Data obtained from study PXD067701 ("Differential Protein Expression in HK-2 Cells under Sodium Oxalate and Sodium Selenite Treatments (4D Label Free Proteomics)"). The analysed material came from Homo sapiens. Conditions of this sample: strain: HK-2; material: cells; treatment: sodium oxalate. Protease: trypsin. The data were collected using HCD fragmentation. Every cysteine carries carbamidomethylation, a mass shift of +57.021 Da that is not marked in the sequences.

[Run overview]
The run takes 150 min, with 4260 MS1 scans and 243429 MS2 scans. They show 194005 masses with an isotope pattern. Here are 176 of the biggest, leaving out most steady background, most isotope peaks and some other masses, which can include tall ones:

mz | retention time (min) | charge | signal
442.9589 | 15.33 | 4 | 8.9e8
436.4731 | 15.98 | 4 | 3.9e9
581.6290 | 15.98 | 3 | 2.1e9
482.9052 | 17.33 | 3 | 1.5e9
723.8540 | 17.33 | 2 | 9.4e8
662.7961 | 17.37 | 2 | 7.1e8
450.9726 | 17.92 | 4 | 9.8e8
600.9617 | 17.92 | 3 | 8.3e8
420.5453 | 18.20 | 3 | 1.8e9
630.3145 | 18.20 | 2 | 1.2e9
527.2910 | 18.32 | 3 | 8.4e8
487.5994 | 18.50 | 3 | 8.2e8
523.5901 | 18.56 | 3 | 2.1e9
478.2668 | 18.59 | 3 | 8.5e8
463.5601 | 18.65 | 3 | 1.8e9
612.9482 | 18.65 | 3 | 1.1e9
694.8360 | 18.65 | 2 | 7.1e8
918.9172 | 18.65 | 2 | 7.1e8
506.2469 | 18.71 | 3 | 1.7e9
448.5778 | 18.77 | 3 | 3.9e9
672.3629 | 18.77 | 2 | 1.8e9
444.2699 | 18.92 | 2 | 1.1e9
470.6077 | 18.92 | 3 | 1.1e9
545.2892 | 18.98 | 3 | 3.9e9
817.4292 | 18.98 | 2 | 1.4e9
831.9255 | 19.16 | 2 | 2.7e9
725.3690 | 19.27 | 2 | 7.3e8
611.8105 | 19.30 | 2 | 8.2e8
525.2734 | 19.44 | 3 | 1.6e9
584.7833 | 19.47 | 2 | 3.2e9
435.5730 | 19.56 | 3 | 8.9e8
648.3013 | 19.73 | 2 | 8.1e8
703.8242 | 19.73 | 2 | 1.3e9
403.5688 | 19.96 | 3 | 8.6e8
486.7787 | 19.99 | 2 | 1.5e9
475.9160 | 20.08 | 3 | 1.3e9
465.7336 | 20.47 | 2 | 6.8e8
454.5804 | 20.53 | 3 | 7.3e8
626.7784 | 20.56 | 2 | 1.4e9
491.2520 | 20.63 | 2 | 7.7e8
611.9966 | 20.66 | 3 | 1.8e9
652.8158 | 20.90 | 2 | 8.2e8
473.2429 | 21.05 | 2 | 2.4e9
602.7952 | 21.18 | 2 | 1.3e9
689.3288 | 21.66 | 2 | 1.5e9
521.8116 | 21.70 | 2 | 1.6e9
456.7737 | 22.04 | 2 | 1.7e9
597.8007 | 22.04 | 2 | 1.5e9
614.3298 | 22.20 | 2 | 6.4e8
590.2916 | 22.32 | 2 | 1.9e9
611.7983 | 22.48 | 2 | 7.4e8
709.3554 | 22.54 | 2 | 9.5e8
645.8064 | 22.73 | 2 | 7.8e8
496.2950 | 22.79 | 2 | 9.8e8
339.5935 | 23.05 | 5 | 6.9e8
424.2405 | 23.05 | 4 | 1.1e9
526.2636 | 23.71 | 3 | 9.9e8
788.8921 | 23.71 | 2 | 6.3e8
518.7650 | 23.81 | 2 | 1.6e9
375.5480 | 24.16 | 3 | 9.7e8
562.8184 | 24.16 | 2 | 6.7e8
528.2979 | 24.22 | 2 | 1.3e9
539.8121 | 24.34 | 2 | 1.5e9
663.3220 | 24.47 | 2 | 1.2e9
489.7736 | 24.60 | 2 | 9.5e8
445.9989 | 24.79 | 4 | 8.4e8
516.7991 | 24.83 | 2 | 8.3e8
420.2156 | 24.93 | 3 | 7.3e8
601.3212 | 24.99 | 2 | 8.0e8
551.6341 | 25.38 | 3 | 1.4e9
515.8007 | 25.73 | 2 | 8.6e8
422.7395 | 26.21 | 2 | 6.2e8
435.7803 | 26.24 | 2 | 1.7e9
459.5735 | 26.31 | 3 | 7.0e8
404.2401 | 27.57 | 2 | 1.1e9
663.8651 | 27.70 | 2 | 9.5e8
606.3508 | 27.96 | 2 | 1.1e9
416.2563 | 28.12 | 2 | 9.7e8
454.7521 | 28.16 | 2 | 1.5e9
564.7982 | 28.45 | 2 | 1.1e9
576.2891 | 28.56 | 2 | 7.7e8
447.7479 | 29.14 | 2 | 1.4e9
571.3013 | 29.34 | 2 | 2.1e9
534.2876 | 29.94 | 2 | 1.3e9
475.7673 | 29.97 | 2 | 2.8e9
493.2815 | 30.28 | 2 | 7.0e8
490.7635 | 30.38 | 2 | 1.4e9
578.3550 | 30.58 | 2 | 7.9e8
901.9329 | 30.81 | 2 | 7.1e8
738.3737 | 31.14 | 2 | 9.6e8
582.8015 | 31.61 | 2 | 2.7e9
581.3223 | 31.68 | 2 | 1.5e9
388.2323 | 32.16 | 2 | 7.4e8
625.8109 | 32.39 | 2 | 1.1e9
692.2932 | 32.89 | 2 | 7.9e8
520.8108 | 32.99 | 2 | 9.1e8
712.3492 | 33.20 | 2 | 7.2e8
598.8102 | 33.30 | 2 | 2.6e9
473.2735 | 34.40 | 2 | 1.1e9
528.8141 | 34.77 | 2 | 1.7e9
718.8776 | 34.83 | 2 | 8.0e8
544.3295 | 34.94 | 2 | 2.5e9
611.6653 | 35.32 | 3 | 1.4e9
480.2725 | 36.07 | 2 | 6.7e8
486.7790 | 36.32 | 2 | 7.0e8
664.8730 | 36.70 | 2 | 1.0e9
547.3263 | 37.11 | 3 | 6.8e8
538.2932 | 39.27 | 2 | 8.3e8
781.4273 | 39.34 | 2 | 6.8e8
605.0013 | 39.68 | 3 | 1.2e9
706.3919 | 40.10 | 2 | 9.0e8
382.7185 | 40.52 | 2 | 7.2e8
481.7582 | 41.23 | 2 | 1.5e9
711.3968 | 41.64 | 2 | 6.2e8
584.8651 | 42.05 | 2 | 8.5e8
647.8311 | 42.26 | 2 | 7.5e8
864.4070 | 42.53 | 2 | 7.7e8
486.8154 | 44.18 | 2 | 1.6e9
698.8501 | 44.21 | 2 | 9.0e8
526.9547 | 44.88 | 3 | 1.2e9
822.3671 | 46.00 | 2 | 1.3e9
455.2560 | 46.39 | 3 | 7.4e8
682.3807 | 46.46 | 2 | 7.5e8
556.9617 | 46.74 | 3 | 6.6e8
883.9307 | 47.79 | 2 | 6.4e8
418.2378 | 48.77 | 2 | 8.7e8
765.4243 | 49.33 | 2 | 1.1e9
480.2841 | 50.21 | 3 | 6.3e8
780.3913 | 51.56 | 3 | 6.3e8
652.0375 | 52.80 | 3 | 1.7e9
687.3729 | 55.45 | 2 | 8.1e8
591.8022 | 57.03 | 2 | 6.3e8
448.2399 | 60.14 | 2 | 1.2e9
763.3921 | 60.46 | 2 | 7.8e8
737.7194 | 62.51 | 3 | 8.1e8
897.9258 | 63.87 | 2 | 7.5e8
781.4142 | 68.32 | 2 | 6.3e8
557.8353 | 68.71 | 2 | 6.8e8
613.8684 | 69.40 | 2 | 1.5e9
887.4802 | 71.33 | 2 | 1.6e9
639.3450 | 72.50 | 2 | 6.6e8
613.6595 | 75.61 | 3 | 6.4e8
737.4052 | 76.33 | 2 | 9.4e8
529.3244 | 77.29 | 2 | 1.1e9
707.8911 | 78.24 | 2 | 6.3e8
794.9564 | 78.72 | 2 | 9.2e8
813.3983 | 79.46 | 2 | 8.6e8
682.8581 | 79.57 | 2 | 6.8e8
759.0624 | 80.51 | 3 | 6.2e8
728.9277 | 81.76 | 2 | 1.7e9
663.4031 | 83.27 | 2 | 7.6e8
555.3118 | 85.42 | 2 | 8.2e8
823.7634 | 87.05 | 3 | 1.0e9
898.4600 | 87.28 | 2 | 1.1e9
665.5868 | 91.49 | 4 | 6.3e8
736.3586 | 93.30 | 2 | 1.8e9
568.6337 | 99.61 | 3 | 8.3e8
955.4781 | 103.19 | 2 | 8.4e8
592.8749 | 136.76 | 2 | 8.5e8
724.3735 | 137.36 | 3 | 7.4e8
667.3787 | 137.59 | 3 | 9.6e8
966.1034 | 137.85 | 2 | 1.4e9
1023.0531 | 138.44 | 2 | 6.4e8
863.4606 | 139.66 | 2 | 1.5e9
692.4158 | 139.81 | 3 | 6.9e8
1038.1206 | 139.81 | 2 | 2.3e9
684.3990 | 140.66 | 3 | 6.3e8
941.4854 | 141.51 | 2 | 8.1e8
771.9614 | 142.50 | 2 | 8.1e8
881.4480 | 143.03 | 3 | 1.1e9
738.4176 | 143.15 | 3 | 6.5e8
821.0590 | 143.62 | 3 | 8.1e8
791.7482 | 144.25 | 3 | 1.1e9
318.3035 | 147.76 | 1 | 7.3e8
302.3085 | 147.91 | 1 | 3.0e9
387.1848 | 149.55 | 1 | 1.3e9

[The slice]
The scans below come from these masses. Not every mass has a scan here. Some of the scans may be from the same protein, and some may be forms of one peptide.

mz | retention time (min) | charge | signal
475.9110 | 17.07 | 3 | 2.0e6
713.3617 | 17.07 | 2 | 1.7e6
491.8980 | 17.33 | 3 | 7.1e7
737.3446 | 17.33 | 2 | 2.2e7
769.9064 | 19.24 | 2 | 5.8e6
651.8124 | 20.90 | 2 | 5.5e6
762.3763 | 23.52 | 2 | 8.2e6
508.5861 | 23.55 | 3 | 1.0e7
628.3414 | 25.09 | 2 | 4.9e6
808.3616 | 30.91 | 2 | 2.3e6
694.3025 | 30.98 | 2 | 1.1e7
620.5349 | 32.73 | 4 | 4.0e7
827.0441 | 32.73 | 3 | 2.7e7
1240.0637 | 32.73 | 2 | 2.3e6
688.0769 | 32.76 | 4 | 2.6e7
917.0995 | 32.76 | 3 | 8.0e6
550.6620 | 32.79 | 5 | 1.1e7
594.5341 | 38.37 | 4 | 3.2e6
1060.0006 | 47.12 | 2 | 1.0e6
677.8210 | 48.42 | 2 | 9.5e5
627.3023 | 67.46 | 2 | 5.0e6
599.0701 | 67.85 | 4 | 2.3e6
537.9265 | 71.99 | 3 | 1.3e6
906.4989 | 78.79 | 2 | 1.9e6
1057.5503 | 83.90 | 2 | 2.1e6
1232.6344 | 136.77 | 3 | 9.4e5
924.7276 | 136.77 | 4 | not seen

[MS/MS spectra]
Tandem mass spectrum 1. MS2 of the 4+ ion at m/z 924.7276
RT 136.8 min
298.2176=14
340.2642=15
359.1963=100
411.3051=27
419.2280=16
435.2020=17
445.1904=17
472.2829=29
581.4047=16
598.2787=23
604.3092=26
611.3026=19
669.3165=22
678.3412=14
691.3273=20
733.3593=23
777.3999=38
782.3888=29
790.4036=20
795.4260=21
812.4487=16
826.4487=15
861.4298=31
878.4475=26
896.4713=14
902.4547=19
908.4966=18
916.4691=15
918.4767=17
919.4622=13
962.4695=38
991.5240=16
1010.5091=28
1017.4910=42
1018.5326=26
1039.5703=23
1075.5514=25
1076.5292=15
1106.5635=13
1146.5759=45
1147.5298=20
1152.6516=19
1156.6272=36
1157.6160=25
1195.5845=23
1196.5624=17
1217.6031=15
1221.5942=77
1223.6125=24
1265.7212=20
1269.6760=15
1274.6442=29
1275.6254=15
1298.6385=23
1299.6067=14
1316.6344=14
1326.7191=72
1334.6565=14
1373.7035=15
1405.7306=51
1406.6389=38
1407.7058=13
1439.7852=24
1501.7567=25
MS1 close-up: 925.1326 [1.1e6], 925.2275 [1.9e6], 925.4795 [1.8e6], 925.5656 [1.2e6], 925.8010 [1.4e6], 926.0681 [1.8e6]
Proposed peptide: RTEGFSVTLDDLAPDTTYLVQVQALTQEGQGAGSK
P(correct): 90%
From: Ephrin type-A receptor 2 (EPHA2, P29317)
Labelled peaks: 419.2280: y5, 604.3092: y7, 611.3026: b11 2+, 678.3412: y14-H2O 2+, 733.3593: y8, 777.3999: b7, 861.4298: y9, 878.4475: b8, 962.4695: y10, 991.5240: b9, 1075.5514: y11, 1106.5635: b10, 1146.5759: y12, 1221.5942: b11, 1274.6442: y13, 1275.6254: b23 2+, 1316.6344: b12-H2O, 1334.6565: b12, 1373.7035: y14, 1405.7306: b13, 1501.7567: y15

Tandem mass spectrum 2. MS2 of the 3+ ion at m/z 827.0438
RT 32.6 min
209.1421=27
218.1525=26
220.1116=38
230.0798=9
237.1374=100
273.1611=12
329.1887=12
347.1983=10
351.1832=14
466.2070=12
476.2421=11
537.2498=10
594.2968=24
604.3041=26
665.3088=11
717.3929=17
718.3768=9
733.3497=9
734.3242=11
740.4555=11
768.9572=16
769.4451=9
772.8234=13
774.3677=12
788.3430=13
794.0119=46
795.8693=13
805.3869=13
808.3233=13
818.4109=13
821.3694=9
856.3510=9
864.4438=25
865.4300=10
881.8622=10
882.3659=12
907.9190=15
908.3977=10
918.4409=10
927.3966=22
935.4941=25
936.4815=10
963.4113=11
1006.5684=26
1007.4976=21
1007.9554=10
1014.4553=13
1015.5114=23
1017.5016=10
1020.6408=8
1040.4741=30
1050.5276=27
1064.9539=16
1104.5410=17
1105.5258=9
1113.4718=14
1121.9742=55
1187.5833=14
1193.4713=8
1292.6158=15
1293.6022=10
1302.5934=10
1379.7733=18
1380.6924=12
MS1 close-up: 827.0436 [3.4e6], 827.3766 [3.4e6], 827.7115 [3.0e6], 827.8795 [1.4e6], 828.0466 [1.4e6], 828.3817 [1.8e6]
Proposed peptide: VHNDAQSFDYDHDAFLGAEEAK
P(correct): 99%
From: Calumenin (CALU, O43852)
Labelled peaks: 209.1421: a2, 218.1525: y2, 230.0798: int(ND), 237.1374: b2, 329.1887: y3-H2O, 347.1983: y3, 351.1832: b3, 466.2070: b4, 476.2421: y4, 537.2498: b5, 594.2968: y11 2+, 604.3041: y6, 665.3088: b6, 717.3929: y7, 733.3497: y13 2+, 734.3242: b7-H2O, 772.8234: b13 2+, 808.3233: b14 2+, 821.3694: parent-NH3 3+, 864.4438: y8, 881.8622: b15 2+, 882.3659: b8-NH3, 907.9190: y16 2+, 918.4409: y9-NH3, 935.4941: y9, 963.4113: y17-NH3 2+, 1014.4553: b9, 1050.5276: y10, 1064.9539: y19 2+, 1113.4718: y20-NH3 2+, 1121.9742: y20 2+, 1187.5833: y11, 1302.5934: y12

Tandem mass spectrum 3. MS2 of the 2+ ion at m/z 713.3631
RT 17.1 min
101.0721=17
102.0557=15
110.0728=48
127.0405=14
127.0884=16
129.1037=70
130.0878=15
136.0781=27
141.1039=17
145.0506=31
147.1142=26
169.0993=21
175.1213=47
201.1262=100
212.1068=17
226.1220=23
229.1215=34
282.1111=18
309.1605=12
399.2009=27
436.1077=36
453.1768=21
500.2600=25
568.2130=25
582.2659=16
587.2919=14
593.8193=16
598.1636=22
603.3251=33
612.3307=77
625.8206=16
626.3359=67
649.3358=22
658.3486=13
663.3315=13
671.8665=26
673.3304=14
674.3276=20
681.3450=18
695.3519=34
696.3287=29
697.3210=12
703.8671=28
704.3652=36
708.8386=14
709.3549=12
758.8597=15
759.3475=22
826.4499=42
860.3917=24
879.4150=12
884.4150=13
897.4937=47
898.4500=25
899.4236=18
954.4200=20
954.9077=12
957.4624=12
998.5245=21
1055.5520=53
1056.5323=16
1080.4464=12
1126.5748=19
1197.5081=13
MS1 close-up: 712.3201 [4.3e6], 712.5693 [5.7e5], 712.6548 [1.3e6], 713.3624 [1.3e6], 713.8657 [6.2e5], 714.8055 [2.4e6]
Proposed peptide: DSPAGTALSPSGHTK
P(correct): 99%
From: Pyrroline-5-carboxylate reductase 1, mitochondrial (PYCR1, P32322)
Labelled peaks: 110.0728: immonium H, 129.1037: y1-H2O, 130.0878: y1-NH3, 147.1142: y1, 226.1220: int(PAG), 282.1111: b3-H2O, 582.2659: b7-H2O, 603.3251: y13-H2O 2+, 612.3307: y13 2+, 626.3359: y6, 695.3519: y7-H2O, 696.3287: y7-NH3, 704.3652: parent-H2O 2+, 826.4499: y8, 879.4150: b10-H2O, 897.4937: y9, 998.5245: y10, 1055.5520: y11, 1126.5748: y12

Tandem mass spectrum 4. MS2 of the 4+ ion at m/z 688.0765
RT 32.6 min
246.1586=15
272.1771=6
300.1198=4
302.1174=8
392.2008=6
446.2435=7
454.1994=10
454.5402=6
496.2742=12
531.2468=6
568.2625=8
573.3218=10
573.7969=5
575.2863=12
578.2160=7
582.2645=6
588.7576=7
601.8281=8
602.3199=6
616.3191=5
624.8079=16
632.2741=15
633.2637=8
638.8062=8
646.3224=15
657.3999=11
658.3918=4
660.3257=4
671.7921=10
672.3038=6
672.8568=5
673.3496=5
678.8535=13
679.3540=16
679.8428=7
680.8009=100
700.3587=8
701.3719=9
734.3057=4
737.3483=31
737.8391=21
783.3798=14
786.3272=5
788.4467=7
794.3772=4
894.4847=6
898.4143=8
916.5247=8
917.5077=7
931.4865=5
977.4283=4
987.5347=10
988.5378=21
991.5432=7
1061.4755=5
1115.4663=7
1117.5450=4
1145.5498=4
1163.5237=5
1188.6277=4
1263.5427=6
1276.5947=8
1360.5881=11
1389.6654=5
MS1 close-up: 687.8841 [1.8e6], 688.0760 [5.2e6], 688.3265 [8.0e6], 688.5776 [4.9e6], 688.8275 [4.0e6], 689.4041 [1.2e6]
Proposed peptide: MDKEETKDWILPSDYDHAEAEAR
P(correct): 99%
From: Calumenin (CALU, O43852)
Labelled peaks: 246.1586: y2, 302.1174: int(DW), 392.2008: y7 2+, 446.2435: y4, 454.1994: y12 3+, 531.2468: y9 2+, 575.2863: y5, 578.2160: int(PSDYD), 582.2645: b9 2+, 588.7576: y10 2+, 632.2741: y11 2+, 633.2637: b5, 638.8062: b10 2+, 646.3224: y6, 671.7921: y12-H2O 2+, 680.8009: y12 2+, 734.3057: b6, 737.3483: y13 2+, 783.3798: y7, 898.4143: y8, 977.4283: b8, 1061.4755: y9, 1163.5237: b9, 1263.5427: y11, 1276.5947: b10, 1360.5881: y12, 1389.6654: b11

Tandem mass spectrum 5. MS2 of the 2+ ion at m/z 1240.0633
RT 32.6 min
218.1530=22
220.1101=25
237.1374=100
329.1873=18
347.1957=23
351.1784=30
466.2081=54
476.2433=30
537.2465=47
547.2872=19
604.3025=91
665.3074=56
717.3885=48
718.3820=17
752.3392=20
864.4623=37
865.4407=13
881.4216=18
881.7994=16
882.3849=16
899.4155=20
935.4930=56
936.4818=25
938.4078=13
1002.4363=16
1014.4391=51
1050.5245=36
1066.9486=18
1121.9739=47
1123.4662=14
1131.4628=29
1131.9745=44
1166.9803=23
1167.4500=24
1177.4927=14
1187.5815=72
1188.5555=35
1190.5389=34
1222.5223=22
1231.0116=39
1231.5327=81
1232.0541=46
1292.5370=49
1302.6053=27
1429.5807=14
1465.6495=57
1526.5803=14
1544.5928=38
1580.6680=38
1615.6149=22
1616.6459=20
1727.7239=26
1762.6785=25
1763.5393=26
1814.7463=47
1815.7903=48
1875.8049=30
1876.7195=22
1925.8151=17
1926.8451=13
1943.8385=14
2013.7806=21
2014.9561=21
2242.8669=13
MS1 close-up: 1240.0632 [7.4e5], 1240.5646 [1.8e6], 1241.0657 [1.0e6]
The same neutral mass as scan 2, in a different charge state and at about the same time. The peaks in common include that scan's y6, y7, y8, y9, y10, y11, y12 and y20 2+.
Proposed peptide: VHNDAQSFDYDHDAFLGAEEAK
P(correct): 99%
From: Calumenin (CALU, O43852)
Labelled peaks: 218.1530: y2, 237.1374: b2, 329.1873: y3-H2O, 347.1957: y3, 351.1784: b3, 466.2081: b4, 476.2433: y4, 537.2465: b5, 547.2872: y5, 604.3025: y6, 665.3074: b6, 717.3885: y7, 752.3392: b7, 864.4623: y8, 882.3849: b8-NH3, 899.4155: b8, 935.4930: y9, 938.4078: b16 2+, 1002.4363: b18 2+, 1014.4391: b9, 1050.5245: y10, 1066.9486: b19 2+, 1121.9739: y20 2+, 1131.4628: b20 2+, 1131.9745: b20 2+ isotope, 1166.9803: b21 2+, 1177.4927: b10, 1187.5815: y11, 1190.5389: y21 2+, 1231.5327: parent-NH3 2+, 1292.5370: b11, 1302.6053: y12, 1429.5807: b12, 1465.6495: y13, 1526.5803: b13-H2O, 1544.5928: b13, 1580.6680: y14, 1615.6149: b14, 1727.7239: y15, 1762.6785: b15, 1875.8049: b16, 1925.8151: y17-NH3

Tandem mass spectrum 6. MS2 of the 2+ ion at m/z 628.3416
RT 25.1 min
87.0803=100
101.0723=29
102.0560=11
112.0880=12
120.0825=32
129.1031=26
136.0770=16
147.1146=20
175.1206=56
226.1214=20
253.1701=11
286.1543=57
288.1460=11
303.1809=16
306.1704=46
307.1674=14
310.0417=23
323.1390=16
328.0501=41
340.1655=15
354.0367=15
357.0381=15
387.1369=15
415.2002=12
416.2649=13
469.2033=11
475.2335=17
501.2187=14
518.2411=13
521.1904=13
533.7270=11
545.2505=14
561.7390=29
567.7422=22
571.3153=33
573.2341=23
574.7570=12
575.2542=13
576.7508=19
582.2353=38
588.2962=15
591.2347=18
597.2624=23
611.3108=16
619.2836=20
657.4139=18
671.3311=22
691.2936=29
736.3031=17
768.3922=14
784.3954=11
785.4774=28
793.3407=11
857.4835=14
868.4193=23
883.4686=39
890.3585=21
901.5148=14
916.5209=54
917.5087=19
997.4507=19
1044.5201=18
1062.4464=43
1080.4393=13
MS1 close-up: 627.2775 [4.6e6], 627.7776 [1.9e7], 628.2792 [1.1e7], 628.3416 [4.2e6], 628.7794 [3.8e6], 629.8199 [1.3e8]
Proposed peptide: NPQMQQLIQR
P(correct): 99%
From: Ubiquilin-1 (UBQLN1, Q9UMX0) (or a close relative)
Labelled peaks: 101.0723: immonium Q, 112.0880: immonium R-NH3, 175.1206: y1, 286.1543: y2-NH3, 303.1809: y2, 323.1390: b3-NH3, 340.1655: b3, 416.2649: y3, 571.3153: y9 2+, 582.2353: b5-NH3, 657.4139: y5, 785.4774: y6, 916.5209: y7

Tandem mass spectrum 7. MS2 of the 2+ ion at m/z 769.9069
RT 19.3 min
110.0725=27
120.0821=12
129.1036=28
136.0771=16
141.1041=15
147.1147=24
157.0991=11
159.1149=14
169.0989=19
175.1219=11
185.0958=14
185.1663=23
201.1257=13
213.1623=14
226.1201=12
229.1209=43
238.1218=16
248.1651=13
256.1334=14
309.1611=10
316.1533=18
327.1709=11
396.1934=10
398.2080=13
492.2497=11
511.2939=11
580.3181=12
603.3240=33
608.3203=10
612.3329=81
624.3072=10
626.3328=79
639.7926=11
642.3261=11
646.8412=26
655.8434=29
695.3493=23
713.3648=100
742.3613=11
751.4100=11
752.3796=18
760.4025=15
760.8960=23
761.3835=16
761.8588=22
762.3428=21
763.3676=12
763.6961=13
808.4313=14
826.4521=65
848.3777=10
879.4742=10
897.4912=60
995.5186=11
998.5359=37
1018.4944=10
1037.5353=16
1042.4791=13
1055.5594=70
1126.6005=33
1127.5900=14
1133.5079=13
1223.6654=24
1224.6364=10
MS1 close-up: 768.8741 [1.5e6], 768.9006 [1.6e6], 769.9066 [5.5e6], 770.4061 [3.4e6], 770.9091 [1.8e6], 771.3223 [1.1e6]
Compared with scan 3, the neutral mass is about 113.09 Da heavier. Recurring here: scan 3's y1, y6, y8, y9, y10, y11 and y13 2+.
Proposed peptide: LDSPAGTALSPSGHTK
P(correct): 99%
From: Pyrroline-5-carboxylate reductase 1, mitochondrial (PYCR1, P32322)
Labelled peaks: 110.0725: immonium H, 129.1036: y1-H2O, 141.1041: int(PA-CO), 147.1147: y1, 157.0991: int(SP-CO), 169.0989: int(PA), 185.0958: int(SP), 201.1257: a2, 226.1201: int(PAG), 229.1209: b2, 238.1218: int(SPA-H2O), 248.1651: y2, 256.1334: int(SPA), 316.1533: b3, 327.1709: int(PAGT), 398.2080: int(PAGTA), 511.2939: int(PAGTAL), 603.3240: y13-H2O 2+, 608.3203: y6-H2O, 612.3329: y13 2+, 624.3072: b7-H2O, 626.3328: y6, 646.8412: y14-H2O 2+, 655.8434: y14 2+, 695.3493: b8-H2O, 713.3648: y7, 760.8960: parent-H2O 2+, 761.3835: parent-NH3 2+, 808.4313: b9-H2O, 826.4521: y8, 879.4742: y9-H2O, 897.4912: y9, 998.5359: y10, 1055.5594: y11, 1126.6005: y12, 1223.6654: y13

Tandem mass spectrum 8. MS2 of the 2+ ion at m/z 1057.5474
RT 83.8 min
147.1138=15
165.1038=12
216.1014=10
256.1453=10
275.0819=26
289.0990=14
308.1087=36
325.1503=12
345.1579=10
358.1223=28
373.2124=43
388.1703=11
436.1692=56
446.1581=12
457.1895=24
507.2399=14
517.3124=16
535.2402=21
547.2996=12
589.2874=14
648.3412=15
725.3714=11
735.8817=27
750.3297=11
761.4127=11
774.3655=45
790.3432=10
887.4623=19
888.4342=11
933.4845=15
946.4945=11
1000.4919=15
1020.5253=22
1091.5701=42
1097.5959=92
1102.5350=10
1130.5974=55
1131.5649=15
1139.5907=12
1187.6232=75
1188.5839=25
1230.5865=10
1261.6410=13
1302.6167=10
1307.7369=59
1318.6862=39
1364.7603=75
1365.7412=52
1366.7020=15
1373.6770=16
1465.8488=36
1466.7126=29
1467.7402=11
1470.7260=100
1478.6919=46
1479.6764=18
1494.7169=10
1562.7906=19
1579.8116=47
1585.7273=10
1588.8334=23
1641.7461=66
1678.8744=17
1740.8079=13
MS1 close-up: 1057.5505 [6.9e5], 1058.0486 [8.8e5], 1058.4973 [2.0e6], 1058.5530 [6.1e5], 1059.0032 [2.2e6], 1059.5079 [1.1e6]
Proposed peptide: FCQVNTGPLPLLGQSEPEK
P(correct): 99%
From: D-glutamate cyclase, mitochondrial (DGLUCY, Q7Z3D6)
Labelled peaks: 147.1138: y1, 308.1087: b2, 373.2124: y3, 388.1703: int(CQV), 436.1692: b3, 507.2399: a4, 535.2402: b4, 589.2874: y5, 750.3297: b6, 774.3655: y7, 887.4623: y8, 1097.5959: y10, 1307.7369: y12, 1364.7603: y13, 1562.7906: y15-NH3

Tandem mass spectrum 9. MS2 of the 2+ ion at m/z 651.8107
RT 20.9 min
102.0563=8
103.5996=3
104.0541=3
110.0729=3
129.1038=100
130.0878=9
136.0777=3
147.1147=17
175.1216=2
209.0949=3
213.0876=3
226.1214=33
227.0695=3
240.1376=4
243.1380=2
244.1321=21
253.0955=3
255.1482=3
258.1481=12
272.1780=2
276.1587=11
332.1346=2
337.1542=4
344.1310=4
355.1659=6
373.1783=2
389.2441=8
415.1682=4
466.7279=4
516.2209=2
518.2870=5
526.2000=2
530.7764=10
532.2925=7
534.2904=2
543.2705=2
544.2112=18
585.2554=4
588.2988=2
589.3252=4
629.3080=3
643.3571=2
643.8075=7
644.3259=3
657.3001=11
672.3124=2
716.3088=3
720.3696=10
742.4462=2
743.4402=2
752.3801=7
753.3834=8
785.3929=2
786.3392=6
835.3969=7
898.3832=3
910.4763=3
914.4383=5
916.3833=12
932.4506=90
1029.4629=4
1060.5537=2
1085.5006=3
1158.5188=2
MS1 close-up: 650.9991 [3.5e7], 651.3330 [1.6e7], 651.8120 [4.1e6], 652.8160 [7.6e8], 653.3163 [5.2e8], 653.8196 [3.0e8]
Proposed peptide: no reliable match

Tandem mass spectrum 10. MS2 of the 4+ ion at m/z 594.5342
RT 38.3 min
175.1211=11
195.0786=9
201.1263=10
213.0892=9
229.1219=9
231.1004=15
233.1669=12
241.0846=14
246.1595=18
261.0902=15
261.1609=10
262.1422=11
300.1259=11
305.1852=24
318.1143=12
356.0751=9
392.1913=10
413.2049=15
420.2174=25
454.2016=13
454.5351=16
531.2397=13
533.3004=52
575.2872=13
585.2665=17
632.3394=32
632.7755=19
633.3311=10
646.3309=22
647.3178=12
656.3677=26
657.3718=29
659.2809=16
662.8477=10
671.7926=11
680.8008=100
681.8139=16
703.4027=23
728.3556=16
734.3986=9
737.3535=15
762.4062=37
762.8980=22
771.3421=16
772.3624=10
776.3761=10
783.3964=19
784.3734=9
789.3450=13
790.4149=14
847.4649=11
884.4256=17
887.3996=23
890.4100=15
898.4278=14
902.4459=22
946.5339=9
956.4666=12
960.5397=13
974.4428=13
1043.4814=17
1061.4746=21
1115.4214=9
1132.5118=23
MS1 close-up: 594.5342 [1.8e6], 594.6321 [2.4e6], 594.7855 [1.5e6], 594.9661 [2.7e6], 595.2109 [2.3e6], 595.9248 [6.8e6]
Compared with scan 4, the neutral mass is about 374.17 Da lighter. Recurring here: that scan's y7, y7 2+, y8, y9, y9 2+, y12 2+, y12 3+ and y13 2+. Shifted by that mass: scan 4's b9 to 789.3450 (b6 here), b10 to 902.4459 (b7 here).
Proposed peptide: EETKDWILPSDYDHAEAEAR
P(correct): 90%
From: Calumenin (CALU, O43852)
Labelled peaks: 175.1211: y1, 231.1004: a2, 241.0846: b2-H2O, 246.1595: y2, 392.1913: y7 2+, 413.2049: int(LPSD), 454.2016: y12 3+, 454.5351: y12 3+ isotope, 531.2397: y9 2+, 575.2872: y5, 585.2665: b5-H2O, 646.3309: y6, 671.7926: y12-H2O 2+, 680.8008: y12 2+, 737.3535: y13 2+, 771.3421: b6-H2O, 783.3964: y7, 789.3450: b6, 884.4256: b7-H2O, 898.4278: y8, 902.4459: b7, 1043.4814: y9-H2O, 1061.4746: y9

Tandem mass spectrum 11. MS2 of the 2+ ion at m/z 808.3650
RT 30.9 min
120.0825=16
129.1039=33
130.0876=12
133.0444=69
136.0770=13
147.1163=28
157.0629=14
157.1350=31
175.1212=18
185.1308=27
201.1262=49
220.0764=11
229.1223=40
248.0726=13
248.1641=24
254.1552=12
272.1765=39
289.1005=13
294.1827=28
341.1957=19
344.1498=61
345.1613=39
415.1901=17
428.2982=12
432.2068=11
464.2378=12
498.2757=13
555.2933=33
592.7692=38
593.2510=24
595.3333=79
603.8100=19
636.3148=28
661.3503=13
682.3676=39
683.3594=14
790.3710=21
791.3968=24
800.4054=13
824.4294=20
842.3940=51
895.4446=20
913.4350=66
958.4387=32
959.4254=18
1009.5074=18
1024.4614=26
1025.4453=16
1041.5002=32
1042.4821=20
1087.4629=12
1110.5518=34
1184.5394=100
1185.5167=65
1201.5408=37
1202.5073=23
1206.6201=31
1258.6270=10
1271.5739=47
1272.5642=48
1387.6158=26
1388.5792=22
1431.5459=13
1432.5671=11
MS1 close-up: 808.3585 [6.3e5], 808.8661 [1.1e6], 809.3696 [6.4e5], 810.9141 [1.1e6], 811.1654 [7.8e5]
Proposed peptide: VEDACQACSPGFFK
P(correct): 90%
From: Ephrin type-A receptor 2 (EPHA2, P29317)
Labelled peaks: 120.0825: immonium F, 129.1039: y1-H2O, 130.0876: y1-NH3, 133.0444: immonium C(cam), 147.1163: y1, 201.1262: a2, 229.1223: b2, 294.1827: y2, 344.1498: b3, 415.1901: b4, 498.2757: y4, 595.3333: y5, 682.3676: y6, 842.3940: y7, 913.4350: y8, 1024.4614: y9-NH3, 1041.5002: y9, 1201.5408: y10, 1272.5642: y11, 1387.6158: y12

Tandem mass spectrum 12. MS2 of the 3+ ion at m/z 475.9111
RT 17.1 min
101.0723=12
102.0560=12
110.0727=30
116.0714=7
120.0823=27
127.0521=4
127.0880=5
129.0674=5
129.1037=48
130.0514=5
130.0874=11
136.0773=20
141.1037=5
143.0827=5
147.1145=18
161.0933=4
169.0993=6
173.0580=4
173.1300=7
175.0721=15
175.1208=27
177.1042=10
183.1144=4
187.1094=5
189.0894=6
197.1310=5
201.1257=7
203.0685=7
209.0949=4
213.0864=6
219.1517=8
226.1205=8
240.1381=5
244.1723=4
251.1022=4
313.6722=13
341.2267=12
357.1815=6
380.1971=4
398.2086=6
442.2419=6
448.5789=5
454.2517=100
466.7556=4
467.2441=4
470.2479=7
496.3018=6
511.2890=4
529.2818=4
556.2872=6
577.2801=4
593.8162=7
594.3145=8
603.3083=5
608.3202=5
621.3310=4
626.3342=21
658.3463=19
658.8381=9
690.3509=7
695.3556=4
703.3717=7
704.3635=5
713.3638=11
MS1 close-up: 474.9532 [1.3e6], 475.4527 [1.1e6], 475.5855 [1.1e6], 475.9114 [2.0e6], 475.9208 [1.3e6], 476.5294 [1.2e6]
Against scan 7, the neutral mass is about 113.09 Da lighter. Shared peaks include that scan's y1, y6 and y7. Shifted by that mass: scan 7's b3 to 203.0685 (b2 here).
Proposed peptide: DSPAGTALSPSGHTK
P(correct): 90%
From: Pyrroline-5-carboxylate reductase 1, mitochondrial (PYCR1, P32322)
Labelled peaks: 110.0727: immonium H, 116.0714: y2-NH3 2+, 129.1037: y1-H2O, 130.0874: y1-NH3, 147.1145: y1, 175.0721: a2, 203.0685: b2, 226.1205: int(PAG), 313.6722: y6 2+, 357.1815: y7 2+, 398.2086: int(PAGTA), 442.2419: y4, 529.2818: y5, 603.3083: y13-H2O 2+, 608.3202: y6-H2O, 626.3342: y6, 695.3556: y7-H2O, 713.3638: y7

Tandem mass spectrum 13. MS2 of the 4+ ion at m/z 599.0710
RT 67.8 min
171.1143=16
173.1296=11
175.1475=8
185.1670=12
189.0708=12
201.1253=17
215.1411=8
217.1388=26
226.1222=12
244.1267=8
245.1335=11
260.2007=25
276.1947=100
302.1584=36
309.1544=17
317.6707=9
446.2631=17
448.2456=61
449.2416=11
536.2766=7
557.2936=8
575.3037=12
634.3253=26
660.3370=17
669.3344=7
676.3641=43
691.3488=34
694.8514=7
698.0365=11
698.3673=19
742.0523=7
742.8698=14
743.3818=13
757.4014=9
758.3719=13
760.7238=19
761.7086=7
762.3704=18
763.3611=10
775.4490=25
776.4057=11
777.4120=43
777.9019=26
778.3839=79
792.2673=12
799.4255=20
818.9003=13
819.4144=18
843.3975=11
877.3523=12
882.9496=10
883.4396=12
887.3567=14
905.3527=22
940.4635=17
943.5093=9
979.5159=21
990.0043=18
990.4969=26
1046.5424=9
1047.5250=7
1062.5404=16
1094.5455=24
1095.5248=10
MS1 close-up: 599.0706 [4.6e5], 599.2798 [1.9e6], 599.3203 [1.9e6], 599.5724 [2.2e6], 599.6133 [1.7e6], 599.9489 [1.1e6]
Proposed peptide: LGMIVDKIDADKDGFVTEGELK
P(correct): 99%
From: a variant or close relative of Calumenin (CALU, O43852)
Labelled peaks: 171.1143: b2, 260.2007: y2, 302.1584: b3, 446.2631: y4, 557.2936: y5-H2O, 575.3037: y5, 660.3370: y18 3+, 669.3344: y12 2+, 676.3641: y6, 698.0365: y19 3+, 698.3673: y19 3+ isotope, 757.4014: y7-H2O, 760.7238: y21 3+, 762.3704: y14 2+, 818.9003: y15 2+, 882.9496: y16 2+, 940.4635: y17 2+, 979.5159: y9, 990.0043: y18 2+, 1046.5424: y19 2+, 1094.5455: y10

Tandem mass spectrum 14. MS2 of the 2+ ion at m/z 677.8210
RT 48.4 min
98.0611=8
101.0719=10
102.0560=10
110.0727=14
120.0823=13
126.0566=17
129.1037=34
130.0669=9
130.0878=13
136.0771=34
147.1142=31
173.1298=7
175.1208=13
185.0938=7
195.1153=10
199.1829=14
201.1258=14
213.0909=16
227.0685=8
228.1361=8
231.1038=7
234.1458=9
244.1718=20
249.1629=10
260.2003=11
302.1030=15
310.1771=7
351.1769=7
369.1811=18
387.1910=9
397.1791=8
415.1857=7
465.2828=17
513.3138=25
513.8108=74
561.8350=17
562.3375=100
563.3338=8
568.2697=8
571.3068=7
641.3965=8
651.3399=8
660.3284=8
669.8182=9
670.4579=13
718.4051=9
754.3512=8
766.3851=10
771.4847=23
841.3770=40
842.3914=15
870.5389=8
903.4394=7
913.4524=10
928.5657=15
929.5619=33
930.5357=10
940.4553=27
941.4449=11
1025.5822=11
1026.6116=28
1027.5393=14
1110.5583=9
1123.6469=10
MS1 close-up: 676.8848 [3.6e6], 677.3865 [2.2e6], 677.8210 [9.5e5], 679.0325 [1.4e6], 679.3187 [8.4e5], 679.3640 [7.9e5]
Proposed peptide: EDGLVSWEEYK
P(correct): 99%
From: Calumenin (CALU, O43852)
Labelled peaks: 102.0560: a1, 129.1037: y1-H2O, 130.0878: y1-NH3, 136.0771: immonium Y, 147.1142: y1, 227.0685: b2-H2O, 302.1030: b3, 310.1771: y2, 387.1910: a4, 397.1791: b4-H2O, 415.1857: b4, 568.2697: y4, 754.3512: y5, 841.3770: y6, 940.4553: y7, 1110.5583: y9

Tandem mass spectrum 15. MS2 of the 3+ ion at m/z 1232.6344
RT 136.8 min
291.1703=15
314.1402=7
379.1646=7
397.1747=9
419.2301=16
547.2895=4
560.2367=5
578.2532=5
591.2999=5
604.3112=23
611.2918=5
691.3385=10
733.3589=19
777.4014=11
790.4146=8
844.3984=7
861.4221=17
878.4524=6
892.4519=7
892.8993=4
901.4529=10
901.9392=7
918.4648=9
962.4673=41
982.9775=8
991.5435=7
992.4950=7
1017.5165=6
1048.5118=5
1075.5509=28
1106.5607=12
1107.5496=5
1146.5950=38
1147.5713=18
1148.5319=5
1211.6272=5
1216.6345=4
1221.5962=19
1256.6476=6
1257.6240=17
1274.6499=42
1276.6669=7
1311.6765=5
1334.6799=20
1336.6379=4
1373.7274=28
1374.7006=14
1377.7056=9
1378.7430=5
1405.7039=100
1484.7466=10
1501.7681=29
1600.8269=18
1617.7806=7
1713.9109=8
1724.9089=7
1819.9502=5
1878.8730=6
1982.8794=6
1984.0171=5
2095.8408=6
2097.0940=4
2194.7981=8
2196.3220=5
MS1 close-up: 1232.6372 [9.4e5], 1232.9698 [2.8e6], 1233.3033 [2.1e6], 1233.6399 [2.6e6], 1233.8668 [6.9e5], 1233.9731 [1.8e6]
The same neutral mass as scan 1, at another charge and at about the same time. Shared peaks include that scan's y8, y9, y10, y11, y12, y13, y14 and y15.
Proposed peptide: RTEGFSVTLDDLAPDTTYLVQVQALTQEGQGAGSK
P(correct): 99%
From: Ephrin type-A receptor 2 (EPHA2, P29317)
Labelled peaks: 291.1703: y3, 314.1402: int(PDT), 419.2301: y5, 547.2895: y6, 578.2532: int(PDTTY), 591.2999: b5, 604.3112: y7, 611.2918: b11 2+, 691.3385: int(PDTTYL), 733.3589: y8, 777.4014: b7, 844.3984: y9-NH3, 861.4221: y9, 878.4524: b8, 901.4529: b17-H2O 2+, 901.9392: b17-NH3 2+, 962.4673: y10, 982.9775: b18-H2O 2+, 991.5435: b9, 1048.5118: b19 2+, 1075.5509: y11, 1106.5607: b10, 1146.5950: y12, 1211.6272: b22 2+, 1221.5962: b11, 1256.6476: y13-H2O, 1257.6240: y13-NH3, 1274.6499: y13, 1334.6799: b12, 1373.7274: y14, 1405.7039: b13, 1484.7466: b14-H2O, 1501.7681: y15, 1600.8269: y16, 1617.7806: b15, 1713.9109: y17

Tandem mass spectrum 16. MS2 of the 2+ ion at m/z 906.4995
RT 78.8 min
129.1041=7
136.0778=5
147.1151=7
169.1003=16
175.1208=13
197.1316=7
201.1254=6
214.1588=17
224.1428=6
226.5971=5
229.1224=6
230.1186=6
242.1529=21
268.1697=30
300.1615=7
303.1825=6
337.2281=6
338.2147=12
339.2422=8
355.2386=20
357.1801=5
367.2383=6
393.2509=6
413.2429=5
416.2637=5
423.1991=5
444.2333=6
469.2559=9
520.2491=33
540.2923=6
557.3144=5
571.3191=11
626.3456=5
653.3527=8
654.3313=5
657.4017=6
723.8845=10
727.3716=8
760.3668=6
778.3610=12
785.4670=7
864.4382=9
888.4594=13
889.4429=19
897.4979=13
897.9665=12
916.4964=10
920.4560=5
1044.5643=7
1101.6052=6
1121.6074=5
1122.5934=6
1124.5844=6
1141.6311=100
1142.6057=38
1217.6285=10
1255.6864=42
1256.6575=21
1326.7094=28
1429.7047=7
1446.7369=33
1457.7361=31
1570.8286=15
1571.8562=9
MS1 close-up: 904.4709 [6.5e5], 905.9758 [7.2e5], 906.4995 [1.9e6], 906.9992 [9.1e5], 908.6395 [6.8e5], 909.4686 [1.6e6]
Relative to scan 6, this peptide measures about 556.32 Da heavier. Recurring here: scan 6's y1, y2, y3, y5, y6 and y9 2+.
Proposed peptide: QLIMANPQMQQLIQR
P(correct): 99%
From: Ubiquilin-1 (UBQLN1, Q9UMX0) (or a close relative)
Labelled peaks: 175.1208: y1, 214.1588: a2, 224.1428: b2-H2O, 242.1529: b2, 303.1825: y2, 337.2281: b3-H2O, 338.2147: b3-NH3, 355.2386: b3, 416.2637: y3, 469.2559: b4-NH3, 540.2923: b5-NH3, 557.3144: b5, 571.3191: y9 2+, 653.3527: b6-H2O, 654.3313: b6-NH3, 657.4017: y5, 785.4670: y6, 897.4979: parent-H2O 2+, 897.9665: parent-NH3 2+, 916.4964: y7, 1044.5643: y8, 1124.5844: y9-NH3, 1141.6311: y9, 1255.6864: y10, 1326.7094: y11, 1457.7361: y12, 1570.8286: y13

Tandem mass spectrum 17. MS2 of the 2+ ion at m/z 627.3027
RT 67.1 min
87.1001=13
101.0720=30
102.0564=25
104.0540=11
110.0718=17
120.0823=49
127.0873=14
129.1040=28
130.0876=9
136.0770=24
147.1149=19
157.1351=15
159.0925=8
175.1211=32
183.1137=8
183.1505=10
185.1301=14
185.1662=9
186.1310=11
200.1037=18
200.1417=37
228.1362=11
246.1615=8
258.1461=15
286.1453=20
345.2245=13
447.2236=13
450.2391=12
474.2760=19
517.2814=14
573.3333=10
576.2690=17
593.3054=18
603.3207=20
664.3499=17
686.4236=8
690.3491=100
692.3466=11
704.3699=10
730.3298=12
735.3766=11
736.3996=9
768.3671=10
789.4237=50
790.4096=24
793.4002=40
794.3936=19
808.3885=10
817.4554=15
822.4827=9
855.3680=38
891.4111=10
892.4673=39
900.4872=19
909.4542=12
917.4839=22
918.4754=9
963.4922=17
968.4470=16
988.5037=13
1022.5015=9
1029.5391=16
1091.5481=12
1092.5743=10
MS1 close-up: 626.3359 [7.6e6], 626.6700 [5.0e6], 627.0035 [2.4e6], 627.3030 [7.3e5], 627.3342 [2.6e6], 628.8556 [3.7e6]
Proposed peptide: DGLISWDEYR
P(correct): 35%
From: a variant or close relative of Calumenin (CALU, O43852), if the peptide is right
Labelled peaks: 102.0564: immonium E, 136.0770: immonium Y, 159.0925: immonium W, 175.1211: y1, 258.1461: a3, 286.1453: b3, 855.3680: y6, 968.4470: y7

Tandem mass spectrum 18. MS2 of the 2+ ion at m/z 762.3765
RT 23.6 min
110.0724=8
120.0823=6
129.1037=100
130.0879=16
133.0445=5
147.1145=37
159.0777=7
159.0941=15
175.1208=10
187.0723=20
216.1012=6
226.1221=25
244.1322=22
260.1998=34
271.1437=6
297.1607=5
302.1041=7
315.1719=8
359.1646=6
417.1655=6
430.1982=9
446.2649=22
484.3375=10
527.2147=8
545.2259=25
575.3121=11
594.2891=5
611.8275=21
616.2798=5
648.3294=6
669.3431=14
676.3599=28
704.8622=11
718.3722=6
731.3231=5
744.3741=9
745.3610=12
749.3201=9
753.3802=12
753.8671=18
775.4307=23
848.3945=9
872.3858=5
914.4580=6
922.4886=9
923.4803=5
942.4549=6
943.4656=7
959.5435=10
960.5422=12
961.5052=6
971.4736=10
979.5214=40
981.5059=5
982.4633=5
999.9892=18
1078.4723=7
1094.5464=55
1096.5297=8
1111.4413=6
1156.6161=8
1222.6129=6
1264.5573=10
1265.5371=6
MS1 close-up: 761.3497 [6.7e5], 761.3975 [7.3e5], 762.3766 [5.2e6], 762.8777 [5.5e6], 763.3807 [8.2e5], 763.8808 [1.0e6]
Against scan 13, the neutral mass is about 869.52 Da lighter. The peaks in common include that scan's y2, y4, y5, y6, y9, y10 and y12 2+.
Proposed peptide: DADKDGFVTEGELK
P(correct): 99%
From: a variant or close relative of Calumenin (CALU, O43852)
Labelled peaks: 120.0823: immonium F, 129.1037: y1-H2O, 130.0879: y1-NH3, 147.1145: y1, 159.0777: a2, 187.0723: b2, 244.1322: int(DK), 260.1998: y2, 302.1041: b3, 315.1719: int(ADK), 417.1655: int(TEGE), 430.1982: b4, 446.2649: y4, 527.2147: b5-H2O, 545.2259: b5, 575.3121: y5, 611.8275: y11 2+, 669.3431: y12 2+, 676.3599: y6, 704.8622: y13 2+, 749.3201: b7, 753.3802: parent-H2O 2+, 753.8671: parent-NH3 2+, 775.4307: y7, 848.3945: b8, 922.4886: y8, 961.5052: y9-H2O, 979.5214: y9, 1078.4723: b10, 1094.5464: y10, 1264.5573: b12

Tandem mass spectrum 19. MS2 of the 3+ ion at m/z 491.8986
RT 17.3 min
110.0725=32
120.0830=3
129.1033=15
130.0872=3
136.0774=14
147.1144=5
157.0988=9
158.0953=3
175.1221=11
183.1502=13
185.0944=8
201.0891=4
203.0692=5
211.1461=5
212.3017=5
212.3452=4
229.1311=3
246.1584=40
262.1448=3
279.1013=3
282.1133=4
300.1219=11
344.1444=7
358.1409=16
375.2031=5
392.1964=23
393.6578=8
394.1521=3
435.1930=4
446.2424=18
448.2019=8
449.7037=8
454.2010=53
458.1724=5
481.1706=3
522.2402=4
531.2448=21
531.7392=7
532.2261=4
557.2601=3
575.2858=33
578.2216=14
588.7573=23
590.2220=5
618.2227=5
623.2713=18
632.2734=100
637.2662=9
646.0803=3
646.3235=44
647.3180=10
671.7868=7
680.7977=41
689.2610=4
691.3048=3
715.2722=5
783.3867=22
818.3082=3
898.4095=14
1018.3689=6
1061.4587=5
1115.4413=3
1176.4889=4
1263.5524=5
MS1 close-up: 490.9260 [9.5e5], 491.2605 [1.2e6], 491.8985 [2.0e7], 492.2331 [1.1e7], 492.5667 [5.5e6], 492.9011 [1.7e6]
Against scan 10, the neutral mass is about 901.43 Da lighter. Shared peaks include scan 10's y6, y7, y7 2+, y8, y9, y9 2+, y12 2+ and y12 3+.
Proposed peptide: LPSDYDHAEAEAR
P(correct): 99%
From: Calumenin (CALU, O43852)
Labelled peaks: 110.0725: immonium H, 136.0774: immonium Y, 157.0988: int(PS-CO), 158.0953: y1-NH3, 175.1221: y1, 183.1502: a2, 185.0944: int(PS), 201.0891: int(AE), 203.0692: int(SD), 211.1461: b2, 229.1311: y2-NH3, 246.1584: y2, 279.1013: int(DY), 282.1133: int(PSD-H2O), 300.1219: int(PSD), 375.2031: y3, 392.1964: y7 2+, 446.2424: y4, 449.7037: y8 2+, 454.2010: y12 3+, 522.2402: y9-H2O 2+, 531.2448: y9 2+, 575.2858: y5, 588.7573: y10 2+, 623.2713: y11-H2O 2+, 632.2734: y11 2+, 646.3235: y6, 671.7868: y12-H2O 2+, 680.7977: y12 2+, 691.3048: b6, 715.2722: int(PSDYDH), 783.3867: y7, 898.4095: y8, 1061.4587: y9, 1176.4889: y10, 1263.5524: y11

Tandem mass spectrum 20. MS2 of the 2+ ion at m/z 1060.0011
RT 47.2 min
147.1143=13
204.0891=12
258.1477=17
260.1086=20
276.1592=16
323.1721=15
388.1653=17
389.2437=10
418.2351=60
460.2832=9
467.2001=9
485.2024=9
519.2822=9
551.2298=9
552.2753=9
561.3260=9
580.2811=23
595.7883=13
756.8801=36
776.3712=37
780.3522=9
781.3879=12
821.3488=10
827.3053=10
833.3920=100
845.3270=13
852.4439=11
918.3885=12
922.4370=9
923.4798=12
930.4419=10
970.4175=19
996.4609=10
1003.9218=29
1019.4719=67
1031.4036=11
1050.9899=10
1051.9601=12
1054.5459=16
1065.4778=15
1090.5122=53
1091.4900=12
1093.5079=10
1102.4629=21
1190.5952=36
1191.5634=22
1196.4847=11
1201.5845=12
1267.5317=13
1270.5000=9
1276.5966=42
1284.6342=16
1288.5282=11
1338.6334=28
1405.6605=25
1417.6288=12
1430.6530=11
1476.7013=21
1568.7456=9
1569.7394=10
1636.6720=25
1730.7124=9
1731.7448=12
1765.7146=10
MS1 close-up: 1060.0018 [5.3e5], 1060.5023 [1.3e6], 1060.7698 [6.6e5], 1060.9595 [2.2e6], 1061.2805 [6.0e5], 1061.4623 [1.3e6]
Proposed peptide: MQQYTEHFMAAGYTAIEK
P(correct): 99%
From: Ephrin type-A receptor 2 (EPHA2, P29317)
Labelled peaks: 147.1143: y1, 258.1477: y2-H2O, 260.1086: b2, 276.1592: y2, 388.1653: b3, 389.2437: y3, 460.2832: y4, 551.2298: b4, 561.3260: y5, 776.3712: y14-NH3 2+, 821.3488: b14-H2O 2+, 852.4439: y8, 918.3885: b7, 923.4798: y9, 930.4419: y16 2+, 1050.9899: parent-H2O 2+, 1196.4847: b9, 1201.5845: y11, 1267.5317: b10, 1338.6334: y12, 1568.7456: y14, 1569.7394: y14 isotope, 1730.7124: b15

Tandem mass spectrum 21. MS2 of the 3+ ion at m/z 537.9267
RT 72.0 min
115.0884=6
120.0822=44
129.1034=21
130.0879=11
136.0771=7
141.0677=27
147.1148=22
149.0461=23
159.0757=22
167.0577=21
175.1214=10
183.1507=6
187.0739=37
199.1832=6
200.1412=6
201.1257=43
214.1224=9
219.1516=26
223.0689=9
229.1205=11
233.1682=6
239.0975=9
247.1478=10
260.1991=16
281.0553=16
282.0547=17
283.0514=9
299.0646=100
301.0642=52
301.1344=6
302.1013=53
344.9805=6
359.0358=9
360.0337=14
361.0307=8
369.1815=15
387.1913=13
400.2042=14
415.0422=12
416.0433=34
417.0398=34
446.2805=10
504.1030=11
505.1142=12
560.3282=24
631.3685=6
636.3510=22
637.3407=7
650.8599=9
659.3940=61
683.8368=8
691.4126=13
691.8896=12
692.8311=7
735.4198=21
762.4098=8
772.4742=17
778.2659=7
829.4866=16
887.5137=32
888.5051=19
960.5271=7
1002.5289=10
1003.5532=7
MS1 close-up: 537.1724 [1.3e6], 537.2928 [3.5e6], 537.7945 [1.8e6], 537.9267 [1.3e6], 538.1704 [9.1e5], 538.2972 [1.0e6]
Proposed peptide: SDECTNAVVNFLSR
P(correct): 55%
From: Enoyl-CoA delta isomerase 2 (ECI2, O75521), if the peptide is right
Labelled peaks: 120.0822: immonium F, 175.1214: y1, 636.3510: y5, 735.4198: y6, 778.2659: b7, 887.5137: y8-H2O, 888.5051: y8-NH3, 1002.5289: y9-NH3

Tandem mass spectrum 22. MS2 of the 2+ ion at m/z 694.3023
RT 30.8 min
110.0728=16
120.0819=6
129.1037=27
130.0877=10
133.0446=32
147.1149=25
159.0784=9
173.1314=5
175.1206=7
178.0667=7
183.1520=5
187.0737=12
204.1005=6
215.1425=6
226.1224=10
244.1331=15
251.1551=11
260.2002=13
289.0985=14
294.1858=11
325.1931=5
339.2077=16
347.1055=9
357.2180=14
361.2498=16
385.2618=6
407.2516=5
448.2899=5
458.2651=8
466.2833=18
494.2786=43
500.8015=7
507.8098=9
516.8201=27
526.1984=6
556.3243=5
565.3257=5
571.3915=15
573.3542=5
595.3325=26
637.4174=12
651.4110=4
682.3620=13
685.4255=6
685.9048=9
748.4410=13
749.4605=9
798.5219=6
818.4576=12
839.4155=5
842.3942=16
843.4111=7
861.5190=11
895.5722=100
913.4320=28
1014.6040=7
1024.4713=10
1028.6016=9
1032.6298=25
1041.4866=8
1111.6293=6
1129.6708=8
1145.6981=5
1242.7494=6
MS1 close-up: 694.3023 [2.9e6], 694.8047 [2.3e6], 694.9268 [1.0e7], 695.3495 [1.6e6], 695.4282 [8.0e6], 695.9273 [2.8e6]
Relative to scan 11, the neutral mass is about 228.13 Da lighter. The peaks in common include scan 11's y1, y2, y5, y6, y7, y8 and y9.
Proposed peptide: DACQACSPGFFK
P(correct): 99%
From: Ephrin type-A receptor 2 (EPHA2, P29317)
Labelled peaks: 120.0819: immonium F, 129.1037: y1-H2O, 130.0877: y1-NH3, 133.0446: immonium C(cam), 147.1149: y1, 159.0784: a2, 187.0737: b2, 294.1858: y2, 347.1055: b3, 595.3325: y5, 682.3620: y6, 842.3942: y7, 913.4320: y8, 1024.4713: y9-NH3, 1041.4866: y9

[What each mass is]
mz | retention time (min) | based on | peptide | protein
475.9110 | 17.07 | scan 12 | DSPAGTALSPSGHTK | PYCR1
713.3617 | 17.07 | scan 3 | DSPAGTALSPSGHTK | PYCR1
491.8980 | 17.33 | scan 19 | LPSDYDHAEAEAR | CALU
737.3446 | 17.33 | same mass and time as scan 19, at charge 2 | LPSDYDHAEAEAR | CALU
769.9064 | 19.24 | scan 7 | LDSPAGTALSPSGHTK | PYCR1
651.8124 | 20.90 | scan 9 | unknown | -
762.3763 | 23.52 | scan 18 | DADKDGFVTEGELK | a variant or close relative of CALU
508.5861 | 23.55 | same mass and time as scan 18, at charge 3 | DADKDGFVTEGELK | a variant or close relative of CALU
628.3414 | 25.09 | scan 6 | NPQMQQLIQR | UBQLN1 (or a close relative)
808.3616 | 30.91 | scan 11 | VEDACQACSPGFFK | EPHA2
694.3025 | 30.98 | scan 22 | DACQACSPGFFK | EPHA2
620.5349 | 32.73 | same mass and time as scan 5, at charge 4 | VHNDAQSFDYDHDAFLGAEEAK | CALU
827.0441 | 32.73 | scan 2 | VHNDAQSFDYDHDAFLGAEEAK | CALU
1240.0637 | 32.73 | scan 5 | VHNDAQSFDYDHDAFLGAEEAK | CALU
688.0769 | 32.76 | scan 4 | MDKEETKDWILPSDYDHAEAEAR | CALU
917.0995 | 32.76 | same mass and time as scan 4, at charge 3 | MDKEETKDWILPSDYDHAEAEAR | CALU
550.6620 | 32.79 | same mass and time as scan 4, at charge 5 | MDKEETKDWILPSDYDHAEAEAR | CALU
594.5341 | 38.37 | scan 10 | EETKDWILPSDYDHAEAEAR | CALU
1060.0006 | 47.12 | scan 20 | MQQYTEHFMAAGYTAIEK | EPHA2
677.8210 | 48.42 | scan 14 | EDGLVSWEEYK | CALU
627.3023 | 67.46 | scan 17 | DGLISWDEYR (only a guess) | a variant or close relative of CALU, if the peptide is right
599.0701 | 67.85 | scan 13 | LGMIVDKIDADKDGFVTEGELK | a variant or close relative of CALU
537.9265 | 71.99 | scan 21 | SDECTNAVVNFLSR (uncertain) | ECI2, if the peptide is right
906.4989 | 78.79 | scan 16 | QLIMANPQMQQLIQR | UBQLN1 (or a close relative)
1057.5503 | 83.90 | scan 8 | FCQVNTGPLPLLGQSEPEK | DGLUCY
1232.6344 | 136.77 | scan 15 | RTEGFSVTLDDLAPDTTYLVQVQALTQEGQGAGSK | EPHA2
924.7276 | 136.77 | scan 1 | RTEGFSVTLDDLAPDTTYLVQVQALTQEGQGAGSK | EPHA2

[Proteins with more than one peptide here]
- Scans 1, 11, 15, 20 and 22: 4 peptides of Ephrin type-A receptor 2 (EPHA2, P29317). These scans cover residues 269-282, 486-520 and 918-935 of its 976 residues.
- Scans 2, 4, 5, 10, 13, 14, 18 and 19: 7 peptides of Calumenin (CALU, O43852) or of its close relatives. Scan 17 may belong here too.
- Scans 3, 7 and 12: 2 peptides of Pyrroline-5-carboxylate reductase 1, mitochondrial (PYCR1, P32322). These scans cover residues 292-307 of its 319 residues.
- Scans 6 and 16: 2 peptides of Ubiquilin-1 (UBQLN1, Q9UMX0). These scans cover residues 207-221 of its 589 residues. Each could also come from a close relative.